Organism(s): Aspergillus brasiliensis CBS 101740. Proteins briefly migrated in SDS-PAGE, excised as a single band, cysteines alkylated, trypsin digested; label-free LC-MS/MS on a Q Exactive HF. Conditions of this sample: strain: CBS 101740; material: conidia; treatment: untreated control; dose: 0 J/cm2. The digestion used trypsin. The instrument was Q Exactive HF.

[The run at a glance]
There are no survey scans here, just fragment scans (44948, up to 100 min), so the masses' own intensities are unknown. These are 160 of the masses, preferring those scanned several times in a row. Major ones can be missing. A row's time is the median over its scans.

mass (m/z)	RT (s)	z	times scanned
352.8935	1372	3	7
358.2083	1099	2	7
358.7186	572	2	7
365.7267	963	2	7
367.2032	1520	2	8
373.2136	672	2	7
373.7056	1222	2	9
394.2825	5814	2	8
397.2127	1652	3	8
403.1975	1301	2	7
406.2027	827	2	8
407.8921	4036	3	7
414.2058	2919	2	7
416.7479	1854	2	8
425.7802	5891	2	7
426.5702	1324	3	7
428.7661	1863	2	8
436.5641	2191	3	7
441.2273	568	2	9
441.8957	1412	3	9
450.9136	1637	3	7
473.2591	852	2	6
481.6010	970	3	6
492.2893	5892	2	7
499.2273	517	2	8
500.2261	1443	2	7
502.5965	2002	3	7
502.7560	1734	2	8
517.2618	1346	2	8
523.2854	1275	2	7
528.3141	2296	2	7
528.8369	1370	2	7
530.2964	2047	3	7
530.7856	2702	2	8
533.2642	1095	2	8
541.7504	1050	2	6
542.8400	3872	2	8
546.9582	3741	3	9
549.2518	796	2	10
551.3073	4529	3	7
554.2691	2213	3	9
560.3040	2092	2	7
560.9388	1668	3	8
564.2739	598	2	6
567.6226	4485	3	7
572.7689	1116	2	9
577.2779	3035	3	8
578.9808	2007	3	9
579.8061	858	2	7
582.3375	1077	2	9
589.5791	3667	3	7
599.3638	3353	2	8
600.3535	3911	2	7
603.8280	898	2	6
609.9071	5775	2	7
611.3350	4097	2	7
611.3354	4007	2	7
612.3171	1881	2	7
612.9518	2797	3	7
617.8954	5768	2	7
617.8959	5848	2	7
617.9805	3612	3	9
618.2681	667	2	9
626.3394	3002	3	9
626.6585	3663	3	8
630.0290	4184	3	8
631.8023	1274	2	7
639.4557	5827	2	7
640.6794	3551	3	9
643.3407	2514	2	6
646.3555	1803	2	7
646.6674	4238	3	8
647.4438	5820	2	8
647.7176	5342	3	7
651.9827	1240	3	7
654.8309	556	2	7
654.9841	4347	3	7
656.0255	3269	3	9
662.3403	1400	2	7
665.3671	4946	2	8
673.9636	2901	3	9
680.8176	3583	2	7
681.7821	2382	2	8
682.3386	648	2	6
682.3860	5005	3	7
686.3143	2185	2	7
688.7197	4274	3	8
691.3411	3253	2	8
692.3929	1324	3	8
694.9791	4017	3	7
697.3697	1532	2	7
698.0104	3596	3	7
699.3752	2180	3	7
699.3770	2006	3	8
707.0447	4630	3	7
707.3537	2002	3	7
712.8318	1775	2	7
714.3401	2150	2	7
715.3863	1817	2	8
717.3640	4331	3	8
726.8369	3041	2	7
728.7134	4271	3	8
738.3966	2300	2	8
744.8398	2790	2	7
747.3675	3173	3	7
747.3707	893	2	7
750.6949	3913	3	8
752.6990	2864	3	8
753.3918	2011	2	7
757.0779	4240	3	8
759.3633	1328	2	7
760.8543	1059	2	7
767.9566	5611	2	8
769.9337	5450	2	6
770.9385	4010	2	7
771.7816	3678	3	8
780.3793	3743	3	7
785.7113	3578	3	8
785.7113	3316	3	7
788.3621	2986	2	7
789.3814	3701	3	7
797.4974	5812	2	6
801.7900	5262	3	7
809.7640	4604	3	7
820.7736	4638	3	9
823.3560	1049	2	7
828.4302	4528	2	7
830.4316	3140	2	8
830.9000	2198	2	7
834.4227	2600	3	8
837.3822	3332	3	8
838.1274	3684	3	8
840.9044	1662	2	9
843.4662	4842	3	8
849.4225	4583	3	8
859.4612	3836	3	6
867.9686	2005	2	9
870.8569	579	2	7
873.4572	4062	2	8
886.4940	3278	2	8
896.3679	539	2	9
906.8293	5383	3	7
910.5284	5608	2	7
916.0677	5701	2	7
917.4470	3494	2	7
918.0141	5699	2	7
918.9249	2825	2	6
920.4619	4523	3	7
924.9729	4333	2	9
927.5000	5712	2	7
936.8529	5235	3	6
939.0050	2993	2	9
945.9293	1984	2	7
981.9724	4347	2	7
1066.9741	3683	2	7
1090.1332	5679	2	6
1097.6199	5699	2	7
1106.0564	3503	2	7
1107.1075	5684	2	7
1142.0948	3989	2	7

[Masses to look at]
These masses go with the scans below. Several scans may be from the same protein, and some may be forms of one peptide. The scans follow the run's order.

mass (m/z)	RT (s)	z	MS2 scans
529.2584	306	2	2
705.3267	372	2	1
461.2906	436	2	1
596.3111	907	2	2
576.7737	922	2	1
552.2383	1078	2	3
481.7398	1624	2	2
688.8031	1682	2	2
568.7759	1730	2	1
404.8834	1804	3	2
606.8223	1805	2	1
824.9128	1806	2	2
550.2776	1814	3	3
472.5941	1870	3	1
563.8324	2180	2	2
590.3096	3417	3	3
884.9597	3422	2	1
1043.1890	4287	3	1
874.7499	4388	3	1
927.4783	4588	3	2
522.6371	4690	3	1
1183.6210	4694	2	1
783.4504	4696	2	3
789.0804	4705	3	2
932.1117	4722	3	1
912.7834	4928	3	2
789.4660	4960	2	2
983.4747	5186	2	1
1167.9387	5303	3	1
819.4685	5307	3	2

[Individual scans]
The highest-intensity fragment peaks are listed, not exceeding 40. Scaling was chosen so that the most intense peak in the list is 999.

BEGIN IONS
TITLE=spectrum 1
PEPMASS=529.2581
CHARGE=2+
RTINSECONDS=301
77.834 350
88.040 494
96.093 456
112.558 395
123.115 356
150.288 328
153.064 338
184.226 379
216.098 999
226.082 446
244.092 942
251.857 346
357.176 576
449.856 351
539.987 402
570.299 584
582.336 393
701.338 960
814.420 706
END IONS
Assignments: 570.299 [y5], 701.338 [y6], 814.420 [y7], 244.092 [b2], 357.176 [b3], 226.082 [b2-H2O], 216.098 [a2]
Proposed peptide: NEIMQSHAK (confidence 90%)
Source protein: ABC transporter domain-containing protein (ASPBRDRAFT_29354, A0A1L9UKX1)

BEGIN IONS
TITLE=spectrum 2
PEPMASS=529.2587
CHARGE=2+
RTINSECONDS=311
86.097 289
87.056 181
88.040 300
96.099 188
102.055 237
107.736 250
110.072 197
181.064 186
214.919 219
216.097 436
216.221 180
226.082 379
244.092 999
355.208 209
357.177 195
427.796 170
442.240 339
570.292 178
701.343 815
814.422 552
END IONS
The same precursor as scan 1 and at about the same time. Recurring here: scan 1's b2, b3, y5, y6 and y7.
Assignments: 355.208 [y3], 442.240 [y4], 570.292 [y5], 701.343 [y6], 814.422 [y7], 244.092 [b2], 357.177 [b3], 226.082 [b2-H2O], 87.056 [a1], 216.097 [a2], 86.097 [immonium L/I], 102.055 [immonium E], 110.072 [immonium H]
Proposed peptide: NEIMQSHAK (confidence 99%)
Source protein: ABC transporter domain-containing protein (ASPBRDRAFT_29354, A0A1L9UKX1)

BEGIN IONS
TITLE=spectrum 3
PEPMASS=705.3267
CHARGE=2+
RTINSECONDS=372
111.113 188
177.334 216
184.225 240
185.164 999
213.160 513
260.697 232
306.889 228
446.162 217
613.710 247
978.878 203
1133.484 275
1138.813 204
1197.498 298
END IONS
Assignments: 1197.498 [y10], 213.160 [b2], 185.164 [a2]
Proposed peptide: IVTDEDEKAM(ox)DK (confidence 55%)
Source protein: ABC transporter domain-containing protein (ASPBRDRAFT_29354, A0A1L9UKX1), if the peptide is right

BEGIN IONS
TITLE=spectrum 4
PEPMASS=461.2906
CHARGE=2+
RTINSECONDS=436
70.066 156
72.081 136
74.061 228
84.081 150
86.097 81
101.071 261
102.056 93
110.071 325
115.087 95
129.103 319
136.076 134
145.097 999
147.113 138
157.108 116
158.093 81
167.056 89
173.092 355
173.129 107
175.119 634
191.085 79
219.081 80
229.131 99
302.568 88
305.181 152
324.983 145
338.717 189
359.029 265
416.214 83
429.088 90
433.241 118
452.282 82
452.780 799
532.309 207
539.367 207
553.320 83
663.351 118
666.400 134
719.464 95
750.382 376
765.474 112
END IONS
Assignments: 175.119 [y1], 553.320 [y5], 666.400 [y6], 765.474 [y7], 539.367 [b5], 338.717 [b6²⁺], 157.108 [y1-H2O], 158.093 [y1-NH3], 229.131 [y2-NH3], 452.282 [parent-H2O²⁺], 452.780 [parent-NH3²⁺], 72.081 [immonium V], 86.097 [immonium L/I], 110.071 [immonium H]
Proposed peptide: RVIGIHAR (confidence 99%)
Source protein: ABC transporter domain-containing protein (ASPBRDRAFT_29354, A0A1L9UKX1)
Probable second peptide in the scan: TASMVQSAK (2+), giving 147.113 [y1], 173.092 [b2], 305.181 [y3], 433.241 [y4], 532.309 [y5], 663.351 [y6], 750.382 [y7]

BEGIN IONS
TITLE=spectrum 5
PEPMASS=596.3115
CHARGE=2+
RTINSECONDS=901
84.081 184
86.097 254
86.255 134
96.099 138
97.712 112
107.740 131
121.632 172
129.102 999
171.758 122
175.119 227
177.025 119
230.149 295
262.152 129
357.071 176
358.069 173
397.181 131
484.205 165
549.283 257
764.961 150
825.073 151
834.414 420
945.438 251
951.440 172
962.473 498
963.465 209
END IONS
Assignments: 175.119 [y1], 549.283 [y4], 834.414 [y7], 962.473 [y8], 230.149 [b2], 945.438 [y8-NH3], 84.081 [immonium K-NH3], 86.097 [immonium L/I]
Proposed peptide: TKQGLDTLC(cam)R (confidence 90%)
Source protein: ABC transporter domain-containing protein (ASPBRDRAFT_29354, A0A1L9UKX1)

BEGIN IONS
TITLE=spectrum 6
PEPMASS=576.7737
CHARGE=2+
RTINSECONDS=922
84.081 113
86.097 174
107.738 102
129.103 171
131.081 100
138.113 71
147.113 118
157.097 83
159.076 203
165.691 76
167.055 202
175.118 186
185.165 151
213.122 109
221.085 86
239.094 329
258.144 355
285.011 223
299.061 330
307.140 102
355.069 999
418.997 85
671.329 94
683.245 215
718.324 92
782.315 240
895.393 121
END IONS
Assignments: 147.113 [y1], 307.140 [y2], 683.245 [y5], 782.315 [y6], 895.393 [y7], 159.076 [b2], 258.144 [b3], 129.103 [y1-H2O], 131.081 [a2], 84.081 [immonium K-NH3], 86.097 [immonium L/I]
Proposed peptide: SAVIVDNM(ox)C(cam)K (confidence 99%)
Source protein: ABC transporter domain-containing protein (ASPBRDRAFT_29354, A0A1L9UKX1)

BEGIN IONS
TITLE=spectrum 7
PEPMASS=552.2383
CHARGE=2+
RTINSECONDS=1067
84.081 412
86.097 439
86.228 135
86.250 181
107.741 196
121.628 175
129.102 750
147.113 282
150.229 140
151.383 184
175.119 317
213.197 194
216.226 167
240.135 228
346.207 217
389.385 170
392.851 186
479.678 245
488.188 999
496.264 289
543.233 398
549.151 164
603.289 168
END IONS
Assignments: nothing assigned
Proposed peptide: unknown

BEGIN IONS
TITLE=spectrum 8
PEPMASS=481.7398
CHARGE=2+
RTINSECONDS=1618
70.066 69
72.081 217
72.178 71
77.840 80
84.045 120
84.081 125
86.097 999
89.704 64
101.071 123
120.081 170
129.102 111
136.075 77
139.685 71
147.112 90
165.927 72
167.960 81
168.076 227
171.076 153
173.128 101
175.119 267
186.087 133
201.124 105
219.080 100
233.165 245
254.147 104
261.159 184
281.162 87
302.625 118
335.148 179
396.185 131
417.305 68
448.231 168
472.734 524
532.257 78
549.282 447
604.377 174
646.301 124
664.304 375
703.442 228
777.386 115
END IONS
Assignments: 175.119 [y1], 335.148 [y2], 448.231 [y3], 549.282 [y4], 664.304 [y5], 777.386 [y6], 186.087 [b2], 532.257 [y4-NH3], 646.301 [y5-H2O], 168.076 [b2-H2O], 281.162 [b3-H2O], 396.185 [b4-H2O], 101.071 [a1], 472.734 [parent-H2O²⁺], 84.045 [immonium Q-NH3], 86.097 [immonium L/I]
Proposed peptide: QGLDTLC(cam)R (confidence 99%)
Source protein: ABC transporter domain-containing protein (ASPBRDRAFT_29354, A0A1L9UKX1)

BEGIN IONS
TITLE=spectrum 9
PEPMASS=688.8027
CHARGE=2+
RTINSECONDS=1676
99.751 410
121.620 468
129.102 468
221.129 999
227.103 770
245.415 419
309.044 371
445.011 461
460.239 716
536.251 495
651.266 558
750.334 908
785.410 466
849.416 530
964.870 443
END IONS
Assignments: 536.251 [y5], 651.266 [y6], 750.334 [y7], 849.416 [y8], 129.102 [y1-H2O], 785.410 [y8-CH4SO]
Proposed peptide: DGPEEVVDAM(ox)GNK (confidence 90%)
Source protein: ABC transporter domain-containing protein (ASPBRDRAFT_29354, A0A1L9UKX1)

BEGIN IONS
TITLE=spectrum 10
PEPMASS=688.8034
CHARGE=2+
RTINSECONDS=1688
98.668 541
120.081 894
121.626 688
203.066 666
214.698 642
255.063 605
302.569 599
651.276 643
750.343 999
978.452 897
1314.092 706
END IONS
Assignments: 651.276 [y6], 750.343 [y7], 978.452 [y9]
Proposed peptide: DGPEEVVDAM(ox)GNK (confidence 90%)
Source protein: ABC transporter domain-containing protein (ASPBRDRAFT_29354, A0A1L9UKX1)

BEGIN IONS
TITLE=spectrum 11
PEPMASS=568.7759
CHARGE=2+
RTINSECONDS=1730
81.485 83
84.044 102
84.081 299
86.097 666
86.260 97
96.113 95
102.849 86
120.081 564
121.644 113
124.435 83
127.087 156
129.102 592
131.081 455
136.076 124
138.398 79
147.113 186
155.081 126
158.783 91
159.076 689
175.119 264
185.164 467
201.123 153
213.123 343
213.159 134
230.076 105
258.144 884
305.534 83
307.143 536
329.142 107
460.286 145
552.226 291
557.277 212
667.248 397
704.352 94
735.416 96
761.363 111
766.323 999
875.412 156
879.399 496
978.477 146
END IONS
Against scan 6, this peptide measures about 16.00 Da lighter. Recurring here: scan 6's b2, b3, y1 and y2. Moved by the same mass: that scan's y5 to 667.248, y6 to 766.323, y7 to 879.399.
Assignments: 147.113 [y1], 307.143 [y2], 552.226 [y4], 667.248 [y5], 766.323 [y6], 879.399 [y7], 978.477 [y8], 159.076 [b2], 258.144 [b3], 129.102 [y1-H2O], 131.081 [a2], 185.164 [int(VI-CO)], 213.159 [int(VI)], 230.076 [int(DN)], 329.142 [int(VDN)], 84.081 [immonium K-NH3], 86.097 [immonium L/I]
Proposed peptide: SAVIVDNMC(cam)K (confidence 99%)
Source protein: ABC transporter domain-containing protein (ASPBRDRAFT_29354, A0A1L9UKX1)

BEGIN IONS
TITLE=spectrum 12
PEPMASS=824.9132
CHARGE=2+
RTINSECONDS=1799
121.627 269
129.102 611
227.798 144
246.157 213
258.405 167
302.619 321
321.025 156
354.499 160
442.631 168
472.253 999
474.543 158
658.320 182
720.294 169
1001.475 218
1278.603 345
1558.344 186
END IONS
Assignments: 246.157 [y2], 472.253 [y4], 658.320 [y6], 1278.603 [y11]
Proposed peptide: LEKNYETLADPEAR (confidence 90%)
Source protein: ABC transporter domain-containing protein (ASPBRDRAFT_29354, A0A1L9UKX1)

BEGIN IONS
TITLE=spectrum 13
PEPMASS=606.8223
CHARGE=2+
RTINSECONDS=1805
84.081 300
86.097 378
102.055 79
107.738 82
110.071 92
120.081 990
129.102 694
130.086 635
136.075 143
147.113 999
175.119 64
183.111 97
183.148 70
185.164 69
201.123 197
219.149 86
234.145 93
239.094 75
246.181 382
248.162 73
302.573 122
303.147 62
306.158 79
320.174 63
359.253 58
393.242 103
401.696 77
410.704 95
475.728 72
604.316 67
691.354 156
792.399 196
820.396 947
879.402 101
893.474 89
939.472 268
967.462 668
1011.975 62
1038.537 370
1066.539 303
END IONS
Assignments: 147.113 [y1], 246.181 [y2], 893.474 [y8], 320.174 [b2], 604.316 [b5], 691.354 [b6], 820.396 [b7], 410.704 [b7²⁺], 967.462 [b8], 1066.539 [b9], 129.102 [y1-H2O], 130.086 [y1-NH3], 303.147 [b2-NH3], 401.696 [b7-H2O²⁺], 475.728 [b8-NH3²⁺], 792.399 [a7], 939.472 [a8], 1038.537 [a9], 183.111 [int(LS-H2O)], 201.123 [int(LS)], 84.081 [immonium K-NH3], 86.097 [immonium L/I], 102.055 [immonium E], 120.081 [immonium F], 136.075 [immonium Y]
Proposed peptide: YRGNLSEFVK (confidence 99%)
Source protein: ABC transporter domain-containing protein (ASPBRDRAFT_29354, A0A1L9UKX1)

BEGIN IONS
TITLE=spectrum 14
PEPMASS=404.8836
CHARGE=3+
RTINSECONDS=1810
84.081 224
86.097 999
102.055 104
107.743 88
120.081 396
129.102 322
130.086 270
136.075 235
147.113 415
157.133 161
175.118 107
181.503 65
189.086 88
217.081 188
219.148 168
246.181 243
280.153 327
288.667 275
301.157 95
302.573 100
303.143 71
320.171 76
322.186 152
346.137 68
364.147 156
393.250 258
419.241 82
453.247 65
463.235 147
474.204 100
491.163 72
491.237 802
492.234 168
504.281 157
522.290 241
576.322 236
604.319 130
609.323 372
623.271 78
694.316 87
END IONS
The same neutral mass as scan 13, at another charge and at about the same time. Recurring here: scan 13's b2, b5, y1 and y2.
Assignments: 147.113 [y1], 246.181 [y2], 393.250 [y3], 522.290 [y4], 609.323 [y5], 320.171 [b2], 491.237 [b4], 604.319 [b5], 129.102 [y1-H2O], 130.086 [y1-NH3], 504.281 [y4-H2O], 303.143 [b2-NH3], 474.204 [b4-NH3], 576.322 [a5], 189.086 [int(SE-CO)], 217.081 [int(SE)], 346.137 [int(SEF-H2O)], 364.147 [int(SEF)], 84.081 [immonium K-NH3], 86.097 [immonium L/I], 102.055 [immonium E], 120.081 [immonium F], 136.075 [immonium Y]
Proposed peptide: YRGNLSEFVK (confidence 99%)
Source protein: ABC transporter domain-containing protein (ASPBRDRAFT_29354, A0A1L9UKX1)

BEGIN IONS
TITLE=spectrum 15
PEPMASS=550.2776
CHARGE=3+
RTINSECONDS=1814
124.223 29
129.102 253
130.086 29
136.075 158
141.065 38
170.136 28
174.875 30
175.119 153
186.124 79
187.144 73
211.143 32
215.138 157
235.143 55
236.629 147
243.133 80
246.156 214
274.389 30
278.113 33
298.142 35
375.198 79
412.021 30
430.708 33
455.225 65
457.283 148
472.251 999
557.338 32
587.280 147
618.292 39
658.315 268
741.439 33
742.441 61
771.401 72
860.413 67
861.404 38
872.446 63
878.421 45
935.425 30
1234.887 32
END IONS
The same neutral mass as scan 12, in a different charge state and at about the same time. Shared peaks include scan 12's y2, y4 and y6.
Assignments: 175.119 [y1], 246.156 [y2], 375.198 [y3], 472.251 [y4], 236.629 [y4²⁺], 587.280 [y5], 658.315 [y6], 771.401 [y7], 872.446 [y8], 243.133 [b2], 878.421 [b7], 455.225 [y4-NH3], 860.413 [b7-H2O], 861.404 [b7-NH3], 430.708 [b7-H2O²⁺], 215.138 [a2], 278.113 [int(NY)], 136.075 [immonium Y]
Proposed peptide: LEKNYETLADPEAR (confidence 99%)
Source protein: ABC transporter domain-containing protein (ASPBRDRAFT_29354, A0A1L9UKX1)

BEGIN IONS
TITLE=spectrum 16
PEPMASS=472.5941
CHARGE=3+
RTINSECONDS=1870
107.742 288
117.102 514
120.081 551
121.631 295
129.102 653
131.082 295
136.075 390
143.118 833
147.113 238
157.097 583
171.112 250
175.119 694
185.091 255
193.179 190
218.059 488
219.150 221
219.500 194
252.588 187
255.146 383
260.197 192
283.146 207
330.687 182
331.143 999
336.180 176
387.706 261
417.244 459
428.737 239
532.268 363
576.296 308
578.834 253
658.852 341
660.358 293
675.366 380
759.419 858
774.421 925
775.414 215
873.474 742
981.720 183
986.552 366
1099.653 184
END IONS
Assignments: 175.119 [y1], 417.244 [y3], 532.268 [y4], 660.358 [y5], 330.687 [y5²⁺], 774.421 [y6], 387.706 [y6²⁺], 873.474 [y7], 986.552 [y8], 1099.653 [y9], 578.834 [y10²⁺], 658.852 [y11²⁺], 428.737 [y7-NH3²⁺], 331.143 [int(C(cam)GL)]
Proposed peptide: VC(cam)GLIVNKDIER (confidence 99%)
Source protein: ABC transporter domain-containing protein (ASPBRDRAFT_29354, A0A1L9UKX1)

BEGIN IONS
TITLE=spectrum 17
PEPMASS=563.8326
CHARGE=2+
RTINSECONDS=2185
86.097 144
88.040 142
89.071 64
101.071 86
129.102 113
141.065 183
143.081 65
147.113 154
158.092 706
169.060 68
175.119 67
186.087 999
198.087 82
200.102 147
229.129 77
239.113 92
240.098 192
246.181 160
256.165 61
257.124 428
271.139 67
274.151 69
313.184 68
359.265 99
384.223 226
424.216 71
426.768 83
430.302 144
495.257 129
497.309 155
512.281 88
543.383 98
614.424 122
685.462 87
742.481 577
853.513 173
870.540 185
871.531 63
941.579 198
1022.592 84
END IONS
Assignments: 147.113 [y1], 246.181 [y2], 359.265 [y3], 430.302 [y4], 543.383 [y5], 614.424 [y6], 685.462 [y7], 742.481 [y8], 870.540 [y9], 941.579 [y10], 186.087 [b2], 257.124 [b3], 129.102 [y1-H2O], 853.513 [y9-NH3], 169.060 [b2-NH3], 239.113 [b3-H2O], 240.098 [b3-NH3], 158.092 [a2], 229.129 [a3], 143.081 [int(AA)], 200.102 [int(AQ)], 256.165 [int(AAL)], 271.139 [int(AAQ)], 313.184 [int(GAAL)], 86.097 [immonium L/I], 101.071 [immonium Q]
Proposed peptide: NAAQGAALAIVK (confidence 99%)
Source protein: ABC transporter domain-containing protein (ASPBRDRAFT_29354, A0A1L9UKX1)

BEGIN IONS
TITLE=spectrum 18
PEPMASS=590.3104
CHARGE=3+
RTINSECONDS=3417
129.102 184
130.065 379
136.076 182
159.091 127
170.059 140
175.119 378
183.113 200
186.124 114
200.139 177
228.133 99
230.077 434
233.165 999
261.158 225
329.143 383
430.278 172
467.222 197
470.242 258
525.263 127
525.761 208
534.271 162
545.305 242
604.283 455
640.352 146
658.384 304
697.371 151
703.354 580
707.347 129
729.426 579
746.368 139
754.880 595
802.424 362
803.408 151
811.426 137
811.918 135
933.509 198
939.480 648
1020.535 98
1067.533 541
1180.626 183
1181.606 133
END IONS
Assignments: 175.119 [y1], 467.222 [y3], 604.283 [y4], 703.354 [y5], 802.424 [y6], 939.480 [y7], 470.242 [y7²⁺], 1067.533 [y8], 534.271 [y8²⁺], 1180.626 [y9], 640.352 [y10²⁺], 697.371 [y11²⁺], 754.880 [y12²⁺], 811.426 [y13²⁺], 261.158 [b2], 525.263 [y8-H2O²⁺], 525.761 [y8-NH3²⁺], 746.368 [y12-NH3²⁺], 233.165 [a2], 230.077 [int(DN)], 329.143 [int(DNV)], 136.076 [immonium Y]
Proposed peptide: FLDNVIQHVVHYER (confidence 99%)
Source protein: ABC transporter domain-containing protein (ASPBRDRAFT_29354, A0A1L9UKX1)

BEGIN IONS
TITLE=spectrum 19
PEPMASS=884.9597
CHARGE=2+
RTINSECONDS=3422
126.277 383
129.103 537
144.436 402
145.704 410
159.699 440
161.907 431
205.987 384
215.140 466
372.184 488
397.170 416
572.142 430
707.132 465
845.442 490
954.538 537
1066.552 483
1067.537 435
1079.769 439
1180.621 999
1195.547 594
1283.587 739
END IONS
Assignments: 1067.537 [y8], 1180.621 [y9], 1066.552 [b9]
Proposed peptide: FLDNVIQHVVHYER (confidence 60%)
Source protein: ABC transporter domain-containing protein (ASPBRDRAFT_29354, A0A1L9UKX1), if the peptide is right

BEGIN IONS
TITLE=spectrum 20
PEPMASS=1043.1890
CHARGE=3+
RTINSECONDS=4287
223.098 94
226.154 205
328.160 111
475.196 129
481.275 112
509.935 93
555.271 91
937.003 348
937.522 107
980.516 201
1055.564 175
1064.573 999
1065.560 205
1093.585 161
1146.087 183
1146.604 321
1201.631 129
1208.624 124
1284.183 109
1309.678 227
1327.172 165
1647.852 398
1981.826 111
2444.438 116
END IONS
Assignments: 980.516 [y9], 1093.585 [y10], 1208.624 [y11], 1309.678 [y12], 1647.852 [y15], 937.003 [y17²⁺], 1064.573 [y20²⁺], 1146.087 [y21²⁺], 1327.172 [y24²⁺], 328.160 [b3], 475.196 [b4], 1055.564 [y20-H2O²⁺], 1201.631 [y22-NH3²⁺], 226.154 [int(PK)], 481.275 [int(PGTPK)], 555.271 [int(PQLTD)]
Proposed peptide: VNNM(ox)SFQYPGTPKPQLTDISFQVSLGSR (confidence 90%)
Source protein: ABC transporter domain-containing protein (ASPBRDRAFT_29354, A0A1L9UKX1)

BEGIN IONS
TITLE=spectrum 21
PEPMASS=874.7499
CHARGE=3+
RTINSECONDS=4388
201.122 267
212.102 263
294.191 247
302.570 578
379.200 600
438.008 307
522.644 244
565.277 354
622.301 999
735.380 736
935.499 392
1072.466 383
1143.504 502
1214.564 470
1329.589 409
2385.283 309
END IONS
Assignments: 379.200 [y3], 565.277 [y4], 622.301 [y5], 735.380 [y6], 935.499 [y8], 201.122 [b2], 1214.564 [b11], 1329.589 [b12]
Proposed peptide: TVYVEHDLDAADTEQTVIGWTMK (confidence 90%)
Source protein: ABC transporter domain-containing protein (ASPBRDRAFT_29354, A0A1L9UKX1)

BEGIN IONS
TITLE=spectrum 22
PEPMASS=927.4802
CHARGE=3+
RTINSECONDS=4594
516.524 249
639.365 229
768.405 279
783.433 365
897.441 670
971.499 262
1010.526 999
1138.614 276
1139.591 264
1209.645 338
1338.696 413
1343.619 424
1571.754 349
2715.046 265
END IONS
Assignments: 639.365 [y5], 768.405 [y6], 897.441 [y7], 1010.526 [y8], 1138.614 [y9], 1209.645 [y10], 1338.696 [y11], 783.433 [b7], 971.499 [b9], 1343.619 [b12], 1571.754 [b14]
Proposed peptide: LREVGVETSQEDVEAKLEEFGFLR (confidence 90%)
Source protein: ABC transporter domain-containing protein (ASPBRDRAFT_29354, A0A1L9UKX1)

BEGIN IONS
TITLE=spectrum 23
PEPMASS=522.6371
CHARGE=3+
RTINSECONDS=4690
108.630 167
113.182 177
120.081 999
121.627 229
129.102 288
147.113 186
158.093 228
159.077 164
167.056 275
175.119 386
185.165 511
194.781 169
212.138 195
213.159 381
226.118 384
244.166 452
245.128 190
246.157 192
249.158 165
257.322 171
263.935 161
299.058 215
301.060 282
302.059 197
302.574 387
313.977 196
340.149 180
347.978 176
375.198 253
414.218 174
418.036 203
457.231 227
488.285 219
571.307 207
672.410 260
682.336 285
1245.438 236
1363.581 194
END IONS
Assignments: 147.113 [y1], 244.166 [y2], 672.410 [y6], 213.159 [b2], 457.231 [b4], 682.336 [b6], 129.102 [y1-H2O], 185.165 [a2], 120.081 [immonium F]
Proposed peptide: LVEDPQIVAPFLPK (confidence 90%)
Source protein: ABC transporter domain-containing protein (ASPBRDRAFT_29354, A0A1L9UKX1)

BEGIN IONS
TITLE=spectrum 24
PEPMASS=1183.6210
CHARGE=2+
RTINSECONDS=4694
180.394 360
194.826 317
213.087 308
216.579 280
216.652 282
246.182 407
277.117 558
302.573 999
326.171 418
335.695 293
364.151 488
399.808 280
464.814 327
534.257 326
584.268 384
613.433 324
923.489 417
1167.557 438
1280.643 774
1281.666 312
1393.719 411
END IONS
Assignments: 246.182 [y2], 923.489 [y8], 1167.557 [y10], 1280.643 [y11], 1393.719 [y12], 534.257 [b5], 326.171 [int(PDI)], 364.151 [int(FES)]
Proposed peptide: AVFESPDILLLDEPTNHLDVK with an M+1 precursor (confidence 90%)
Source protein: ABC transporter domain-containing protein (ASPBRDRAFT_29354, A0A1L9UKX1)

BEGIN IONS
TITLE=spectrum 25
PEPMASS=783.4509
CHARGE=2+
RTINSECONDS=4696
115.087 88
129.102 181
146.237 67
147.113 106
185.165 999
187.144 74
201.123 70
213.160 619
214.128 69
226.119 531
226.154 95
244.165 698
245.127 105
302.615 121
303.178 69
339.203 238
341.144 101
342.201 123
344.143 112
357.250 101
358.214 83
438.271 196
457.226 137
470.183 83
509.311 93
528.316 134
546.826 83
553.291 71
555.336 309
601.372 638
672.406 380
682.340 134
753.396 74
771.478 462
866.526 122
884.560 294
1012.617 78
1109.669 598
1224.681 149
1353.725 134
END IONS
The same neutral mass as scan 23, in a different charge state and at about the same time. Shared peaks include that scan's b2, b4, b6, y1, y2 and y6.
Assignments: 147.113 [y1], 244.165 [y2], 357.250 [y3], 601.372 [y5], 672.406 [y6], 771.478 [y7], 884.560 [y8], 1012.617 [y9], 1109.669 [y10], 555.336 [y10²⁺], 1224.681 [y11], 1353.725 [y12], 213.160 [b2], 342.201 [b3], 457.226 [b4], 682.340 [b6], 129.102 [y1-H2O], 226.154 [y2-H2O], 546.826 [y10-NH3²⁺], 185.165 [a2], 226.119 [int(PQ)], 245.127 [int(PF)], 339.203 [int(PQI)], 341.144 [int(DPQ)], 344.143 [int(VED)], 358.214 [int(PFL)], 438.271 [int(PQIV)], 509.311 [int(PQIVA)]
Proposed peptide: LVEDPQIVAPFLPK (confidence 99%)
Source protein: ABC transporter domain-containing protein (ASPBRDRAFT_29354, A0A1L9UKX1)

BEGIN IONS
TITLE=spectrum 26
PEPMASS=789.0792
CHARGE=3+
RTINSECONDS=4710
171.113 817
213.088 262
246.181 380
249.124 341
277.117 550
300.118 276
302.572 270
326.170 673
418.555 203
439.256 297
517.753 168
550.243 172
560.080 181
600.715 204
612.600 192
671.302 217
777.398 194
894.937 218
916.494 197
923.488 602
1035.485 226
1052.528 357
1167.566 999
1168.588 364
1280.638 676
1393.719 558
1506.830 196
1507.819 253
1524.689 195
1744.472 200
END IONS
Assignments: 246.181 [y2], 923.488 [y8], 1052.528 [y9], 1167.566 [y10], 1280.638 [y11], 1393.719 [y12], 1506.830 [y13], 916.494 [y16²⁺], 171.113 [b2], 213.088 [int(PD)], 249.124 [int(FE-CO)], 277.117 [int(FE)], 300.118 [int(SPD)], 326.170 [int(PDI)], 439.256 [int(PDIL)]
Proposed peptide: AVFESPDILLLDEPTNHLDVK (confidence 90%)
Source protein: ABC transporter domain-containing protein (ASPBRDRAFT_29354, A0A1L9UKX1)

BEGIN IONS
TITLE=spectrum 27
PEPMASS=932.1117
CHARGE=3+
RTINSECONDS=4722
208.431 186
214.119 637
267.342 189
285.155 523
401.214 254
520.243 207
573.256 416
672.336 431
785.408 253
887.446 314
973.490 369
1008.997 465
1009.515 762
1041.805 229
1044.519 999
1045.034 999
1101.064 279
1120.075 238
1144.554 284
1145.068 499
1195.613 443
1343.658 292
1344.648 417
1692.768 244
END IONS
Assignments: 573.256 [y5], 672.336 [y6], 785.408 [y7], 1343.658 [y12], 214.119 [b2], 285.155 [b3]
Proposed peptide: NVAWLENYLC(cam)TSPC(cam)TSIIVSHDSK (confidence 90%)
Source protein: ABC transporter domain-containing protein (ASPBRDRAFT_29354, A0A1L9UKX1)

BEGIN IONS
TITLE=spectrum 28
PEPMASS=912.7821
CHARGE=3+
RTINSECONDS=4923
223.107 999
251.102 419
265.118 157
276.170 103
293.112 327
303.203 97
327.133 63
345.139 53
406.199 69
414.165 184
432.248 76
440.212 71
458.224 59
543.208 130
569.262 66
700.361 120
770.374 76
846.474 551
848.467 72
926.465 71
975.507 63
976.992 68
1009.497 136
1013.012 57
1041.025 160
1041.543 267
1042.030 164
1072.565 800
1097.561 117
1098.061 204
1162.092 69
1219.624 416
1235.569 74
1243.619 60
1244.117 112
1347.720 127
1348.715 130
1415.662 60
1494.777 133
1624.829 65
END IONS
Assignments: 303.203 [y3], 432.248 [y4], 846.474 [y8], 975.507 [y9], 1072.565 [y10], 1219.624 [y11], 1347.720 [y12], 1494.777 [y13], 976.992 [y17²⁺], 1041.025 [y19²⁺], 1097.561 [y20²⁺], 1162.092 [y21²⁺], 1243.619 [y22²⁺], 251.102 [b2], 414.165 [b3], 543.208 [b4], 223.107 [a2], 265.118 [int(YE-CO)], 276.170 [int(FK)], 293.112 [int(YE)], 327.133 [int(YY)], 345.139 [int(GASE)], 569.262 [int(YYEL)], 1098.061 [y20²⁺ iso1], 1244.117 [y22²⁺ iso1], 1348.715 [y12 iso1]
Proposed peptide: SYYELGASELEFKFPEPGFLEGVK (confidence 99%)
Source protein: ABC transporter domain-containing protein (ASPBRDRAFT_29354, A0A1L9UKX1)

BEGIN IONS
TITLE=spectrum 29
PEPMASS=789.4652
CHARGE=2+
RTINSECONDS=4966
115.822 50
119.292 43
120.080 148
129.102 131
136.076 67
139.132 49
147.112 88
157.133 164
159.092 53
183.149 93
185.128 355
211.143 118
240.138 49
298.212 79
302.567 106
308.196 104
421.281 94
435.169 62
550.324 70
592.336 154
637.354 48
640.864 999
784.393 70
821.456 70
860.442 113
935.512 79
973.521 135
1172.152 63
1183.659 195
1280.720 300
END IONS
Assignments: 147.112 [y1], 860.442 [y8], 973.521 [y9], 1183.659 [y11], 592.336 [y11²⁺], 1280.720 [y12], 640.864 [y12²⁺], 185.128 [b2], 298.212 [b3], 129.102 [y1-H2O], 157.133 [a2], 183.149 [int(LP-CO)], 211.143 [int(LP)], 308.196 [int(LPP)], 421.281 [int(ILPP)], 550.324 [int(PPILE)], 637.354 [int(PPILES)]
Proposed peptide: AILPPILESLANAQK (confidence 90%)
Source protein: ABC transporter domain-containing protein (ASPBRDRAFT_29354, A0A1L9UKX1)

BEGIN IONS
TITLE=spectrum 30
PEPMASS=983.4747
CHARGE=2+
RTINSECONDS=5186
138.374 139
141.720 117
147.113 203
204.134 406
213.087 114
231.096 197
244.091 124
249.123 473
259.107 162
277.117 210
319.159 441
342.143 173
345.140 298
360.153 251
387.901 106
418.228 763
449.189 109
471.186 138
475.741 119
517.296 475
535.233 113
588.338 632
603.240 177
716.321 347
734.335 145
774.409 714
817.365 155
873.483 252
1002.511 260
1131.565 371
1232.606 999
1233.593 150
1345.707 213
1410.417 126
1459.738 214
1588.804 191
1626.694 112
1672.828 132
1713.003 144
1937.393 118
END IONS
Assignments: 147.113 [y1], 204.134 [y2], 319.159 [y3], 418.228 [y4], 517.296 [y5], 588.338 [y6], 774.409 [y7], 873.483 [y8], 1002.511 [y9], 1131.565 [y10], 1232.606 [y11], 1345.707 [y12], 1459.738 [y13], 1588.804 [y14], 277.117 [b2], 734.335 [b6], 1672.828 [y15-NH3], 259.107 [b2-H2O], 360.153 [b3-H2O], 603.240 [b5-H2O], 716.321 [b6-H2O], 817.365 [b7-H2O], 249.123 [a2], 213.087 [int(TE-H2O)], 231.096 [int(TE)], 244.091 [int(EN)], 345.140 [int(TEN)]
Proposed peptide: EFTENLTEEVWAVVDGK (confidence 99%)
Source protein: ABC transporter domain-containing protein (ASPBRDRAFT_29354, A0A1L9UKX1)

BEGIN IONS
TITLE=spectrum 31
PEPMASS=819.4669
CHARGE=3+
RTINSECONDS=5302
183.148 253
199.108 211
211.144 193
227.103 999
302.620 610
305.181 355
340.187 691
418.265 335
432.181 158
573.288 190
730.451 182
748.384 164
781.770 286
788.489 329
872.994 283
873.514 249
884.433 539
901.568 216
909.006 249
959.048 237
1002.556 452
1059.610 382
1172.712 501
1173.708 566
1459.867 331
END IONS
Assignments: 305.181 [y3], 418.265 [y4], 788.489 [y7], 901.568 [y8], 1172.712 [y11], 1459.867 [y14], 872.994 [y17²⁺], 959.048 [y19²⁺], 1002.556 [y20²⁺], 781.770 [y23³⁺], 211.144 [b2], 340.187 [b3], 884.433 [b9], 183.148 [a2], 199.108 [int(PE-CO)], 227.103 [int(PE)], 1173.708 [y11 iso1]
Proposed peptide: IPEISTAGDISTVSAILKEILSAK (confidence 99%)
Source protein: ABC transporter domain-containing protein (ASPBRDRAFT_29354, A0A1L9UKX1)

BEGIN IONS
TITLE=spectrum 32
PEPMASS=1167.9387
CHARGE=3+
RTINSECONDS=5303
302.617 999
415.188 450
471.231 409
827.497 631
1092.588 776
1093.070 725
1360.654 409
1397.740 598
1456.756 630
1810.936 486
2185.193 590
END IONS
Assignments: 827.497 [y7], 1456.756 [y13], 1092.588 [y20²⁺], 415.188 [b4]
Proposed peptide: DAEVTSWTQNALPYIAAIVGDEEAKPIVETLR with an M+2 precursor (confidence 55%)
Source protein: ABC transporter domain-containing protein (ASPBRDRAFT_29354, A0A1L9UKX1), if the peptide is right

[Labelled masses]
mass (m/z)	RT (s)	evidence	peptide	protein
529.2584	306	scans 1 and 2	NEIMQSHAK	ABC transporter domain-containing protein (A0A1L9UKX1)
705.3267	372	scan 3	IVTDEDEKAM(ox)DK (uncertain)	ABC transporter domain-containing protein (A0A1L9UKX1), if the peptide is right
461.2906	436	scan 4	RVIGIHAR	ABC transporter domain-containing protein (A0A1L9UKX1)
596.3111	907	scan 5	TKQGLDTLC(cam)R	ABC transporter domain-containing protein (A0A1L9UKX1)
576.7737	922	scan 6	SAVIVDNM(ox)C(cam)K	ABC transporter domain-containing protein (A0A1L9UKX1)
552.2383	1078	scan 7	unlabelled	-
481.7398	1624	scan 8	QGLDTLC(cam)R	ABC transporter domain-containing protein (A0A1L9UKX1)
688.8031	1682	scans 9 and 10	DGPEEVVDAM(ox)GNK	ABC transporter domain-containing protein (A0A1L9UKX1)
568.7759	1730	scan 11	SAVIVDNMC(cam)K	ABC transporter domain-containing protein (A0A1L9UKX1)
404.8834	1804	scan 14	YRGNLSEFVK	ABC transporter domain-containing protein (A0A1L9UKX1)
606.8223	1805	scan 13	YRGNLSEFVK	ABC transporter domain-containing protein (A0A1L9UKX1)
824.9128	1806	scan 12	LEKNYETLADPEAR	ABC transporter domain-containing protein (A0A1L9UKX1)
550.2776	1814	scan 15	LEKNYETLADPEAR	ABC transporter domain-containing protein (A0A1L9UKX1)
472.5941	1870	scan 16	VC(cam)GLIVNKDIER	ABC transporter domain-containing protein (A0A1L9UKX1)
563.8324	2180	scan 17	NAAQGAALAIVK	ABC transporter domain-containing protein (A0A1L9UKX1)
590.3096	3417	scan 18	FLDNVIQHVVHYER	ABC transporter domain-containing protein (A0A1L9UKX1)
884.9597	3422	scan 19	FLDNVIQHVVHYER (uncertain)	ABC transporter domain-containing protein (A0A1L9UKX1), if the peptide is right
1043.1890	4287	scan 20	VNNM(ox)SFQYPGTPKPQLTDISFQVSLGSR	ABC transporter domain-containing protein (A0A1L9UKX1)
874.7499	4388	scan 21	TVYVEHDLDAADTEQTVIGWTMK	ABC transporter domain-containing protein (A0A1L9UKX1)
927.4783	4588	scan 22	LREVGVETSQEDVEAKLEEFGFLR	ABC transporter domain-containing protein (A0A1L9UKX1)
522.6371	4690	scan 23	LVEDPQIVAPFLPK	ABC transporter domain-containing protein (A0A1L9UKX1)
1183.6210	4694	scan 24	AVFESPDILLLDEPTNHLDVK with an M+1 precursor	ABC transporter domain-containing protein (A0A1L9UKX1)
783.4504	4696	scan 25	LVEDPQIVAPFLPK	ABC transporter domain-containing protein (A0A1L9UKX1)
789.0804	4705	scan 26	AVFESPDILLLDEPTNHLDVK	ABC transporter domain-containing protein (A0A1L9UKX1)
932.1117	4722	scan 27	NVAWLENYLC(cam)TSPC(cam)TSIIVSHDSK	ABC transporter domain-containing protein (A0A1L9UKX1)
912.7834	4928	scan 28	SYYELGASELEFKFPEPGFLEGVK	ABC transporter domain-containing protein (A0A1L9UKX1)
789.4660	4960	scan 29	AILPPILESLANAQK	ABC transporter domain-containing protein (A0A1L9UKX1)
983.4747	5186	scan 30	EFTENLTEEVWAVVDGK	ABC transporter domain-containing protein (A0A1L9UKX1)
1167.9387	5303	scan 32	DAEVTSWTQNALPYIAAIVGDEEAKPIVETLR with an M+2 precursor (uncertain)	ABC transporter domain-containing protein (A0A1L9UKX1), if the peptide is right
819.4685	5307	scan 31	IPEISTAGDISTVSAILKEILSAK	ABC transporter domain-containing protein (A0A1L9UKX1)

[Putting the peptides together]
- Scans 1, 2, 4, 5, 6, 8, 9, 10, 11, 12, 13, 14, 15, 16, 17, 18, 20, 21, 22, 23, 24, 25, 26, 27, 28, 29, 30 and 31: 21 peptides of ABC transporter domain-containing protein (ASPBRDRAFT_29354, A0A1L9UKX1). These scans cover residues 125-136, 145-159, 214-225, 283-306, 311-324, 327-336, 345-368, 510-532, 534-557, 580-638, 644-653, 660-683, 692-719, 819-826, 866-874, 977-993 and 1015-1027 of its 1064 residues. Scans 3, 19 and 32 may belong here too.